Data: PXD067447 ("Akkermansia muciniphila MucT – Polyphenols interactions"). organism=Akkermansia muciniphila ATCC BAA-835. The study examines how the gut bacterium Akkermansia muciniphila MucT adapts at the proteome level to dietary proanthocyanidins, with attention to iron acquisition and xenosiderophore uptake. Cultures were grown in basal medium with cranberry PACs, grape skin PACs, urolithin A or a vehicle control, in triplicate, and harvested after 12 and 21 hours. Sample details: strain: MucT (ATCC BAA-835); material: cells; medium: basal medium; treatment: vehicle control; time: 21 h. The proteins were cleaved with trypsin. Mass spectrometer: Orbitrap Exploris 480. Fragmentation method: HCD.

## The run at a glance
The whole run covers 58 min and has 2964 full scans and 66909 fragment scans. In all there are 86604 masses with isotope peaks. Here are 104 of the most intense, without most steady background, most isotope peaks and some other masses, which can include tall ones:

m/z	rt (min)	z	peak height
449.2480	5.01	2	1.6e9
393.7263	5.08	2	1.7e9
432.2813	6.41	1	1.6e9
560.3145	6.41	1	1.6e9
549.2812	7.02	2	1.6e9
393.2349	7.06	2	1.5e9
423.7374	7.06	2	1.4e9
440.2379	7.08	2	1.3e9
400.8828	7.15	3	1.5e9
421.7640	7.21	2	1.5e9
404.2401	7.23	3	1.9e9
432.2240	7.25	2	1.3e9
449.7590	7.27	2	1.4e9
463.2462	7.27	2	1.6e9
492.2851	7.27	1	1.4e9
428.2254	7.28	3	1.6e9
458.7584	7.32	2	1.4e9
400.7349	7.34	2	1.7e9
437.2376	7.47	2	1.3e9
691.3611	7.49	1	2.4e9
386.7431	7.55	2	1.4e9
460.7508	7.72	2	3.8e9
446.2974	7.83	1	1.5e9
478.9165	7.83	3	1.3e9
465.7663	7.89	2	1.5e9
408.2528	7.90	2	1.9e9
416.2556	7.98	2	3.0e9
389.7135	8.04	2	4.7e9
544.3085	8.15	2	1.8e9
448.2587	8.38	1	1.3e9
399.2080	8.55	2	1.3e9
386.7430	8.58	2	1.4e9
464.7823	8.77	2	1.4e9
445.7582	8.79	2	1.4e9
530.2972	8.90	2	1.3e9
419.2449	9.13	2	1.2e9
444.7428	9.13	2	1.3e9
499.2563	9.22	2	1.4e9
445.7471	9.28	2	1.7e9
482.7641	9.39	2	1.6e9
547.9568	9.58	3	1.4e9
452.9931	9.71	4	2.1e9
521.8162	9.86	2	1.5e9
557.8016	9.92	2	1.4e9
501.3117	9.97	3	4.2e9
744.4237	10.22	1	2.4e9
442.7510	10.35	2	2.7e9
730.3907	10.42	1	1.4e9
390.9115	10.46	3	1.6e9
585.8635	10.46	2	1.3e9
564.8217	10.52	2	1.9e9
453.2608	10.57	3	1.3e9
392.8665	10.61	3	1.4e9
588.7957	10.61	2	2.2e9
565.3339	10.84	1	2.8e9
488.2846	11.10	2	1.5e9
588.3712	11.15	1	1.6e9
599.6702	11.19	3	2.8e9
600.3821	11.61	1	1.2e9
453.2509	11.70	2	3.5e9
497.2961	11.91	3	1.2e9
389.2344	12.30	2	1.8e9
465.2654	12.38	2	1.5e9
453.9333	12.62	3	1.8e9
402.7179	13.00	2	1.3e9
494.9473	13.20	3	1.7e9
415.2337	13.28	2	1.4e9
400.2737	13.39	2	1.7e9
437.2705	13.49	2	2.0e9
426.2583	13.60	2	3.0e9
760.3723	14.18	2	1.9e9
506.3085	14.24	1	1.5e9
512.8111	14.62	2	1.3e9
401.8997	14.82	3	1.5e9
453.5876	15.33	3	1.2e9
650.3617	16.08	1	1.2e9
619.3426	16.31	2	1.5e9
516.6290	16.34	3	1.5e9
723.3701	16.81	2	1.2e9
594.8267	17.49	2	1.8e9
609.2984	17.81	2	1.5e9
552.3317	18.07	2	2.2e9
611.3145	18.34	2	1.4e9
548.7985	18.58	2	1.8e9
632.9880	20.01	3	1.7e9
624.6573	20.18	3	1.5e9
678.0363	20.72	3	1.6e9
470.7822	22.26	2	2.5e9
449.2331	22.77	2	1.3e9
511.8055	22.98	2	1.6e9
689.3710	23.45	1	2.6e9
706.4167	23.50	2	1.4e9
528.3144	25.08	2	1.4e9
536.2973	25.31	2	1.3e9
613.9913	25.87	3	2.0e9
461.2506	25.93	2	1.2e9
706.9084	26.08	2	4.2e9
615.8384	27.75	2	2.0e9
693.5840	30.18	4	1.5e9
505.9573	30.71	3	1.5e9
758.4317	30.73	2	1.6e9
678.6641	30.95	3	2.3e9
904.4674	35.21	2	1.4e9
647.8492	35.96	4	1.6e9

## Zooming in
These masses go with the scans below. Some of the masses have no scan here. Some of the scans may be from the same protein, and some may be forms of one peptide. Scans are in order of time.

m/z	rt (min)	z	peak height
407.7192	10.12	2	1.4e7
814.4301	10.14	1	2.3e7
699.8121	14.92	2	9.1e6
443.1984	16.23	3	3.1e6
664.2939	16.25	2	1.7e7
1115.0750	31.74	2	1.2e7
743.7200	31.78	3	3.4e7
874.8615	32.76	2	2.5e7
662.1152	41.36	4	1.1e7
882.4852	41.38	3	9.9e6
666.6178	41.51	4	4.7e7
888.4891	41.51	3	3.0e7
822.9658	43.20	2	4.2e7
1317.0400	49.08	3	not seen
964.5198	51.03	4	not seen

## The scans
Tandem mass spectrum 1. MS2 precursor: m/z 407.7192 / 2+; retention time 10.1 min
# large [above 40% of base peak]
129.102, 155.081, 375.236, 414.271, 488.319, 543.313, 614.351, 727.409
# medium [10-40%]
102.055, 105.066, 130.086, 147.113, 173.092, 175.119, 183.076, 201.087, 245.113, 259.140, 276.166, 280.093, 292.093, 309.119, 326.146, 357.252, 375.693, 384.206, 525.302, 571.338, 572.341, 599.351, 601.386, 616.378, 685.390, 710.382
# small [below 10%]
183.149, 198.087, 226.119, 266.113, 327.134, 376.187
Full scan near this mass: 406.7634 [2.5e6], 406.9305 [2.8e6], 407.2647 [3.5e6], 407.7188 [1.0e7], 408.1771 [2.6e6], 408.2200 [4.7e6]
Possible peptides:
1. EAAEGPLK 99%
Source protein: Glyceraldehyde-3-phosphate dehydrogenase (Amuc_1417, B2UKW7)
Labelled peaks:
ion	m/z
y4	414.27
y6	614.35
y1-H2O	129.10
y5	543.31
a2	173.09
a1	102.06
y1	147.11
y5-H2O	525.30
b2	201.09
b2-H2O	183.08
y1-NH3	130.09
y3	357.25
y7	685.39

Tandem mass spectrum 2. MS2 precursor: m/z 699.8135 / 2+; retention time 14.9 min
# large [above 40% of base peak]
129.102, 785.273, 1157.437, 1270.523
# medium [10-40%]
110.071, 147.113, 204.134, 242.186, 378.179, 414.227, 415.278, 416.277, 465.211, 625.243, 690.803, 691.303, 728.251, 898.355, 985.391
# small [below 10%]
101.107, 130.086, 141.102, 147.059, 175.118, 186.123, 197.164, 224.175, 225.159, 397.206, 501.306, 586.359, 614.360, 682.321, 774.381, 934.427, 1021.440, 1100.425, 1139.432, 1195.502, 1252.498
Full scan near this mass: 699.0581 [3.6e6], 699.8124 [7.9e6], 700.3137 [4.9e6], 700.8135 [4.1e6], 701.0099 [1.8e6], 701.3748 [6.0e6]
Possible peptides:
1. KLGDSLGCGCSC[Propionamide]GK 90%
Source protein: Glyceraldehyde-3-phosphate dehydrogenase (Amuc_1417, B2UKW7)
Labelled peaks:
ion	m/z
y1-H2O	129.10
y12	1157.44
y8	785.27
y13	1270.52
y10	985.39
prec-NH3++	691.30
prec-H2O++	690.80
y9	898.36
y2	204.13
y3	378.18
y7	728.25
y6	625.24
y1	147.11
y4	465.21
b2	242.19
b13	1252.50
a1	101.11
y11	1100.43
b11	1021.44
b12	1195.50
y2-H2O	186.12
y12-H2O	1139.43
y1-NH3	130.09
b2-H2O	224.18
b8	774.38
b2-NH3	225.16
b4-NH3	397.21

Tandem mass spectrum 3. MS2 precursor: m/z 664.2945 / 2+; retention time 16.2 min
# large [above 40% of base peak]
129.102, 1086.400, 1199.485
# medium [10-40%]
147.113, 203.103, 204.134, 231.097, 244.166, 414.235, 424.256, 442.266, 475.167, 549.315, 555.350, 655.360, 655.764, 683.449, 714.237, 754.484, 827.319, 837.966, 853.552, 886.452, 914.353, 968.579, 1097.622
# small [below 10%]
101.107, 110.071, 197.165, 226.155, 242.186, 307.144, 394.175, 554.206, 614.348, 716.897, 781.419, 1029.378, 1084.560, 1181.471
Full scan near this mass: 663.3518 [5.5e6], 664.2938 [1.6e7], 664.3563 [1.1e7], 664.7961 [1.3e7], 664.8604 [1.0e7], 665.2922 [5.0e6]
Relative to scan 2, this peptide measures about 71.04 Da lighter. Recurring here: scan 2's b2, y1 and y2. Shifted by that mass: scan 2's b13 to 1181.47, y3 to 307.14, y4 to 394.18, y6 to 554.21, y8 to 714.24.
Possible peptides:
1. KLGDSLGCGCSCGK 99%
Source protein: Glyceraldehyde-3-phosphate dehydrogenase (Amuc_1417, B2UKW7)
Labelled peaks:
ion	m/z
y1-H2O	129.10
y12	1086.40
y13	1199.49
y8	714.24
y10	914.35
y2	204.13
y9	827.32
b4	414.24
y1	147.11
y6	554.21
b2	242.19
b6	614.35
a1	101.11
b13	1181.47
y11	1029.38
y3	307.14
y4	394.18
Probably mixed in: TEEDVAKLPTPK, 2+, precursor 664.36. Ions: b2 231.10, y2 244.17, y4 442.27, b4 475.17, y5 555.35, y6 683.45, y7 754.48, y8 853.55, b8 886.45, y9 968.58, y10 1097.62

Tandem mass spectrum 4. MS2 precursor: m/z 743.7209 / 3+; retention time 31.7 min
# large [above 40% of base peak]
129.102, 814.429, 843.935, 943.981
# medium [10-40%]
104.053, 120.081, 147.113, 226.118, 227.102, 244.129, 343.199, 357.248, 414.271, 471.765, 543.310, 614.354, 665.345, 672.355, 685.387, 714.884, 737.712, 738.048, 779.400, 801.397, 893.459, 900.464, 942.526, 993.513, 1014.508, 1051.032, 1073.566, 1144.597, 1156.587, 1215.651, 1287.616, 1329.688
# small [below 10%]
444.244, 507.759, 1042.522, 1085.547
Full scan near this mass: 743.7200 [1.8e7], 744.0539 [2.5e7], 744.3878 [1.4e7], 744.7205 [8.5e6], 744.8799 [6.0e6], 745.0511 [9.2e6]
Compared with scan 1, this peptide measures about 1414.72 Da heavier. Shared peaks include that scan's y1, y3, y4, y6 and y7.
Possible peptides:
1. KDVTVEEVNAAMKEAAEGPLK 99%
Source protein: Glyceraldehyde-3-phosphate dehydrogenase (Amuc_1417, B2UKW7)
Labelled peaks:
ion	m/z
y1-H2O	129.10
y8	814.43
y18++	943.98
y9	942.53
y20++	1051.03
y4	414.27
prec-NH3+++	738.05
y10	1073.57
y7	685.39
b5	543.31
y19++	993.51
y11	1144.60
y1	147.11
b3	343.20
y17++	893.46
b7	801.40
y13	1329.69
b8	900.46
b2	244.13
b2-H2O	226.12
b11	1156.59
y6	614.35
y15++	779.40
prec-H2O+++	737.71
y14++	714.88
y12	1215.65
b9	1014.51
imm. M	104.05
b12	1287.62
b6	672.36
y9++	471.77
b2-NH3	227.10
y13++	665.35
y3	357.25
b9++	507.76
y20-NH3++	1042.52
b10	1085.55
b4	444.24

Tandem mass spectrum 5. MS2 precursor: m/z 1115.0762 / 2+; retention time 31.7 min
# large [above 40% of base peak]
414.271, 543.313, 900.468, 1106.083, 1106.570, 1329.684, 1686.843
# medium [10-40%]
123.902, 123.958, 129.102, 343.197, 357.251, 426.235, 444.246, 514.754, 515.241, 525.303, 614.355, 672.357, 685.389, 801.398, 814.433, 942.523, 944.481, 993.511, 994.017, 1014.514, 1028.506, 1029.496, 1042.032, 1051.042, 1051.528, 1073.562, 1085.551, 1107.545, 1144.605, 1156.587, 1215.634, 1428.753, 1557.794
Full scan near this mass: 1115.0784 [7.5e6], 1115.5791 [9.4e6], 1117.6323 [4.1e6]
Same neutral mass as scan 4, at another charge and at about the same time. Shared peaks include that scan's y7, y8, y9, y10, y11, y12, y13 and y19++.
Possible peptides:
1. KDVTVEEVNAAMKEAAEGPLK 99%
Source protein: Glyceraldehyde-3-phosphate dehydrogenase (Amuc_1417, B2UKW7)
Labelled peaks:
ion	m/z
prec-NH3++	1106.57
y4	414.27
y13	1329.68
b5	543.31
b8	900.47
b16	1686.84
y11	1144.61
b7	801.40
y14	1428.75
y19++ M+1	994.02
y10	1073.56
y12	1215.63
b6	672.36
b5-H2O	525.30
y15	1557.79
b3	343.20
y7	685.39
b10	1085.55
y9	942.52
y8	814.43
y1-H2O	129.10
b11	1156.59
y19++	993.51
y3	357.25
b4	444.25
y6	614.36
b9	1014.51
b4-H2O	426.24
b20++	1042.03

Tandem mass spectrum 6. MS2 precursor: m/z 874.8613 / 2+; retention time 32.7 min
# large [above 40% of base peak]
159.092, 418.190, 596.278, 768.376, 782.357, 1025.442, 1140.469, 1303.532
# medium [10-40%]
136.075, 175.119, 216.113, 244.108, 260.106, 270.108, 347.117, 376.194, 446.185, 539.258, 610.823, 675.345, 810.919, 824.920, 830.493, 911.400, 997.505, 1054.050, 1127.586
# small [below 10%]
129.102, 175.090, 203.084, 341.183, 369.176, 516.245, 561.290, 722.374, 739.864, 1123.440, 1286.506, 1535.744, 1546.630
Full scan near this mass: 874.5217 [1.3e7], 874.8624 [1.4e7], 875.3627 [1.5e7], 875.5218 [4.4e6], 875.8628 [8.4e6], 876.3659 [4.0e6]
Possible peptides:
1. VCGWYDNEWGYSNR 99%
Source protein: Glyceraldehyde-3-phosphate dehydrogenase (Amuc_1417, B2UKW7)
Labelled peaks:
ion	m/z
y10	1303.53
y9	1140.47
y5	596.28
y6	782.36
imm. W	159.09
y8	1025.44
a4	418.19
y3	376.19
y7	911.40
int. GW	244.11
int. CGW	347.12
int. GW-CO	216.11
y1	175.12
b4	446.19
y4	539.26
imm. Y	136.08
b3	260.11
y10-NH3	1286.51
a2	175.09
b2	203.08
y12	1546.63
y9-NH3	1123.44

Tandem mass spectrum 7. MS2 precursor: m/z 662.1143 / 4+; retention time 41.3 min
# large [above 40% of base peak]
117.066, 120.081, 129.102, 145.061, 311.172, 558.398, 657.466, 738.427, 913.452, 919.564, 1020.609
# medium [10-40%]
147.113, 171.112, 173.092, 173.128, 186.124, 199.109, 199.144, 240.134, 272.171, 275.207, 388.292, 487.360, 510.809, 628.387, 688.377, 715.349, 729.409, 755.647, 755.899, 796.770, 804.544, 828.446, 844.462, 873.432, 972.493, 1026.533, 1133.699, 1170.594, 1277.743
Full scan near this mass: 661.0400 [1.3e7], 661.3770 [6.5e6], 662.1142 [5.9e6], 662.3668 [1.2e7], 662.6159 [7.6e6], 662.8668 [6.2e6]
Possible peptides:
1. GSLN[Ammonia-loss]GASFRVPTPTGSLTDFVAVLKK 65%
Source protein: Glyceraldehyde-3-phosphate dehydrogenase (Amuc_1417, B2UKW7), if the peptide is right
Labelled peaks:
ion	m/z
y14++	738.43
y9	1020.61
y1-H2O	129.10
y5	558.40
imm. F	120.08
y8	919.56
b2	145.06
a2	117.07
y6	657.47
y12	1277.74
y3	388.29
y4	487.36
y2	275.21
b3-H2O	240.13
b10	972.49
b12	1170.59
int. VA	171.11
int. PT	199.11
y10	1133.70
y9++	510.81
y1	147.11
y23+++	796.77

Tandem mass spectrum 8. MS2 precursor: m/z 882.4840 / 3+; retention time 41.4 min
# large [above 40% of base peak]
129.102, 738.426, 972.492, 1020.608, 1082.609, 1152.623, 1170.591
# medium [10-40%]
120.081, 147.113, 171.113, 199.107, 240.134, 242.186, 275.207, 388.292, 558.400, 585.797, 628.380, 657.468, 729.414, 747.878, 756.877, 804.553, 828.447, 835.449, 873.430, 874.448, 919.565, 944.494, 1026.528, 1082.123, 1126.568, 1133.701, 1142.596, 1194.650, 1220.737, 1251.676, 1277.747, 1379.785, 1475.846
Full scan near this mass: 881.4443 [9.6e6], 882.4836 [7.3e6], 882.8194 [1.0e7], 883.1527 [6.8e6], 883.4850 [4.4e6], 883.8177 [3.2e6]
Possible peptides:
1. GSLN[Ammonia-loss]GASFRVPTPTGSLTDFVAVLKK 70%
Source protein: Glyceraldehyde-3-phosphate dehydrogenase (Amuc_1417, B2UKW7), if the peptide is right
Labelled peaks:
ion	m/z
b12	1170.59
y9	1020.61
y1-H2O	129.10
y14++	738.43
b10	972.49
y20++	1082.12
y23++	1194.65
y12	1277.75
y8	919.57
imm. F	120.08
b9	873.43
y5	558.40
y14	1475.85
int. VA	171.11
y3	388.29
b16-H2O++	747.88
int. PT	199.11
y2	275.21
a10	944.49
b12++	585.80
a12	1142.60
y10	1133.70
y6	657.47
b3-H2O	240.13
y1	147.11
y11	1220.74
int. LK	242.19
b16++	756.88
y14-H2O++	729.41

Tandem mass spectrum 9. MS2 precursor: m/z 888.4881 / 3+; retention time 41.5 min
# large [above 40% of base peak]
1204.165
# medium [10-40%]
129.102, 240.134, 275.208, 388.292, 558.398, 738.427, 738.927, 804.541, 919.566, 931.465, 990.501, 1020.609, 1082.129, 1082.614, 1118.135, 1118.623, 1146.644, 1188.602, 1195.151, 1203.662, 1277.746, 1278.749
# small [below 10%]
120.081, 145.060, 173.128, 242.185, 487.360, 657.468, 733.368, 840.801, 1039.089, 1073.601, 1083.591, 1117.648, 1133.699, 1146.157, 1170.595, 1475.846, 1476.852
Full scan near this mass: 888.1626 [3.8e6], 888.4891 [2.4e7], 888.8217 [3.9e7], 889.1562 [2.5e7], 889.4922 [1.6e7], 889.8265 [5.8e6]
Possible peptides: unknown

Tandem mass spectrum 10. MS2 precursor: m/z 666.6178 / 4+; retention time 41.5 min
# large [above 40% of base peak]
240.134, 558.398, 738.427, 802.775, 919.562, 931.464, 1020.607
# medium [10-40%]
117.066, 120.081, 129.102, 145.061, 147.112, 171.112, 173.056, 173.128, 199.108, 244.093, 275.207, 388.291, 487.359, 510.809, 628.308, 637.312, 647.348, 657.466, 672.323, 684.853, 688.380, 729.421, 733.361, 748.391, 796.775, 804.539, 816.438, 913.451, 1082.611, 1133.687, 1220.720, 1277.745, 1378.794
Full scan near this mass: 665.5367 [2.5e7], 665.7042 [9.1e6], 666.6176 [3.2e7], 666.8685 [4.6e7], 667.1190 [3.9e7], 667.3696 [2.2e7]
Possible peptides:
1. GSLN[Deamidated]GASFRVPTPTGSLTDFVAVLKK 60%
2. GSLNGASFR[Deamidated]VPTPTGSLTDFVAVLKK 10%
3. GSLNGASFRVPTPTGSLTDFVAVLKK with an M+1 precursor 5%
Source protein: Glyceraldehyde-3-phosphate dehydrogenase (Amuc_1417, B2UKW7), if the peptide is right
Labelled peaks under the best match:
ion	m/z
y9	1020.61
y14++	738.43
y5	558.40
y8	919.56
b3-H2O	240.13
y23+++	802.78
y7	804.54
y1-H2O	129.10
y6	657.47
imm. F	120.08
b2	145.06
y12	1277.75
y3	388.29
a2	117.07
y10	1133.69
y2	275.21
y9++	510.81
y4	487.36
b14-H2O++	684.85
int. PT	199.11
y14-H2O++	729.42
int. N[Deamidated]GA	244.09
int. VA	171.11
int. N[Deamidated]G	173.06
y1	147.11
y13	1378.79
y11	1220.72

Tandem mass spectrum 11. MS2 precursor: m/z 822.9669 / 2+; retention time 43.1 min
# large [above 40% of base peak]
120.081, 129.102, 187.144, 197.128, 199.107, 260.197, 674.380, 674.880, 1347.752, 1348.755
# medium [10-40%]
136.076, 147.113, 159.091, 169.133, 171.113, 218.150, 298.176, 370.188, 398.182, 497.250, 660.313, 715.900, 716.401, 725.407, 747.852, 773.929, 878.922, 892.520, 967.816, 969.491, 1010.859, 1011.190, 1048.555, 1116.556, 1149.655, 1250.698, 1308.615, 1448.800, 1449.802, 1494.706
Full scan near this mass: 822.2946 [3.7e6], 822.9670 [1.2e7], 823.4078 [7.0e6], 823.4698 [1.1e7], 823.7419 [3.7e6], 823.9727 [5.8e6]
Possible peptides:
1. VPTPTGSLTDFVAVLK 99%
Source protein: Glyceraldehyde-3-phosphate dehydrogenase (Amuc_1417, B2UKW7)
Labelled peaks:
ion	m/z
y13++ M+1	674.88
y13++	674.38
y1-H2O	129.10
y13 M+1	1348.76
y13	1347.75
int. PT	199.11
b2	197.13
imm. F	120.08
y2	260.20
b3	298.18
y1	147.11
a2	169.13
int. VA	171.11
y11	1149.66
b11	1116.56
y8	892.52
b10	969.49
y14-H2O++ M+1	716.40
y12	1250.70
y14 M+1	1449.80
y14	1448.80
y14-H2O++	715.90

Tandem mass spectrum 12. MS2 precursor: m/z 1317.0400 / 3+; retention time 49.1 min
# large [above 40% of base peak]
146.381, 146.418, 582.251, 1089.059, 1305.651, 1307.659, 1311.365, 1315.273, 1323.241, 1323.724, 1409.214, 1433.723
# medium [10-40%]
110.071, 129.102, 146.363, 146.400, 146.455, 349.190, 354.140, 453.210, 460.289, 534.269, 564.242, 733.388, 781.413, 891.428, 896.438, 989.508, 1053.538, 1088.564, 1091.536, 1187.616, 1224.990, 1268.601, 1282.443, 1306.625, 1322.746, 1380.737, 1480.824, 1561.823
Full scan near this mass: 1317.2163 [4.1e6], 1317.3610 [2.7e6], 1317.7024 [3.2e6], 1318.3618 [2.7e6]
Possible peptides:
1. GSLNGASFRVPTPTGSLTDFVAVLKKDVTVEEVNAAMK 90%
Source protein: Glyceraldehyde-3-phosphate dehydrogenase (Amuc_1417, B2UKW7)
Labelled peaks:
ion	m/z
b26++ M+1	1323.24
prec-NH3+++	1311.37
y12	1305.65
y13	1433.72
b22++ M+1	1089.06
y8	891.43
y1-H2O	129.10
b10	989.51
b22++	1088.56
y10	1091.54
b26++	1322.75
y5	534.27
y14++	781.41
b12	1187.62
y3	349.19
y14	1561.82

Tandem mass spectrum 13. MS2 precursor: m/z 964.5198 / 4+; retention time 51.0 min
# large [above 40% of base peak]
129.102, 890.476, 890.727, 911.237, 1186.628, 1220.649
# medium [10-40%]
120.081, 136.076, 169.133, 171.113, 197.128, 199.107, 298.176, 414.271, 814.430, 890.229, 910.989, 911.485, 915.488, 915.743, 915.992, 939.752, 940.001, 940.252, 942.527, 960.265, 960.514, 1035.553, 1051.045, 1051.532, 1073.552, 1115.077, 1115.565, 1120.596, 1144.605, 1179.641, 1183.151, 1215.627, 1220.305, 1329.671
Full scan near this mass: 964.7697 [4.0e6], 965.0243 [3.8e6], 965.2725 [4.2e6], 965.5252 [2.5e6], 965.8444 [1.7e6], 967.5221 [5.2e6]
Against scan 4, the neutral mass is about 1625.91 Da heavier. The peaks in common include scan 4's y4, y8, y9, y10, y11 and y13.
Possible peptides:
1. VPTPTGSLTDFVAVLKKDVTVEEVNAAMKEAAEGPLK 90%
Source protein: Glyceraldehyde-3-phosphate dehydrogenase (Amuc_1417, B2UKW7)
Labelled peaks:
ion	m/z
y34++++ M+1	890.48
y34++++ M+2	890.73
y34+++	1186.63
y35+++ M+1	1220.65
y1-H2O	129.10
y34++++	890.23
prec-NH3++++ M+1	960.51
b3	298.18
y35++++ M+1	915.74
b2	197.13
y35++++ M+2	915.99
y36++++ M+2	940.25
imm. F	120.08
a2	169.13
y21++	1115.08
y36++++ M+1	940.00
y4	414.27
y10	1073.55
y35+++	1220.31
prec-NH3++++	960.27
y8	814.43
y9	942.53
b12	1215.63
y11	1144.61
y32+++	1120.60
y35++++	915.49
y13	1329.67
y36++++	939.75

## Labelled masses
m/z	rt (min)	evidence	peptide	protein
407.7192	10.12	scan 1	EAAEGPLK	Glyceraldehyde-3-phosphate dehydrogenase (B2UKW7)
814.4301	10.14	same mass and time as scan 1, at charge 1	EAAEGPLK	Glyceraldehyde-3-phosphate dehydrogenase (B2UKW7)
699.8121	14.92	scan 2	KLGDSLGCGCSC[Propionamide]GK	Glyceraldehyde-3-phosphate dehydrogenase (B2UKW7)
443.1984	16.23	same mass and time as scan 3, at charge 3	KLGDSLGCGCSCGK	Glyceraldehyde-3-phosphate dehydrogenase (B2UKW7)
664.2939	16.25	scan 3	KLGDSLGCGCSCGK	Glyceraldehyde-3-phosphate dehydrogenase (B2UKW7)
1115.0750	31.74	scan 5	KDVTVEEVNAAMKEAAEGPLK	Glyceraldehyde-3-phosphate dehydrogenase (B2UKW7)
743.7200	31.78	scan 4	KDVTVEEVNAAMKEAAEGPLK	Glyceraldehyde-3-phosphate dehydrogenase (B2UKW7)
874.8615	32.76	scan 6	VCGWYDNEWGYSNR	Glyceraldehyde-3-phosphate dehydrogenase (B2UKW7)
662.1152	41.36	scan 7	GSLN[Ammonia-loss]GASFRVPTPTGSLTDFVAVLKK (uncertain)	Glyceraldehyde-3-phosphate dehydrogenase (B2UKW7), if the peptide is right
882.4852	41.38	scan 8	GSLN[Ammonia-loss]GASFRVPTPTGSLTDFVAVLKK (uncertain)	Glyceraldehyde-3-phosphate dehydrogenase (B2UKW7), if the peptide is right
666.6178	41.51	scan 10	GSLN[Deamidated]GASFRVPTPTGSLTDFVAVLKK (uncertain)	Glyceraldehyde-3-phosphate dehydrogenase (B2UKW7), if the peptide is right
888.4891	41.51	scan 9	unassigned	-
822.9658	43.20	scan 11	VPTPTGSLTDFVAVLK	Glyceraldehyde-3-phosphate dehydrogenase (B2UKW7)
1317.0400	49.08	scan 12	GSLNGASFRVPTPTGSLTDFVAVLKKDVTVEEVNAAMK	Glyceraldehyde-3-phosphate dehydrogenase (B2UKW7)
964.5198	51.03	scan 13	VPTPTGSLTDFVAVLKKDVTVEEVNAAMKEAAEGPLK	Glyceraldehyde-3-phosphate dehydrogenase (B2UKW7)

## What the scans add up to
- Scans 1, 2, 3, 4, 5, 6, 11, 12 and 13: 7 peptides of Glyceraldehyde-3-phosphate dehydrogenase (Amuc_1417, B2UKW7). These scans cover residues 224-269, 308-321 and 328-341 of its 341 residues. Scans 7, 8 and 10 may belong here too.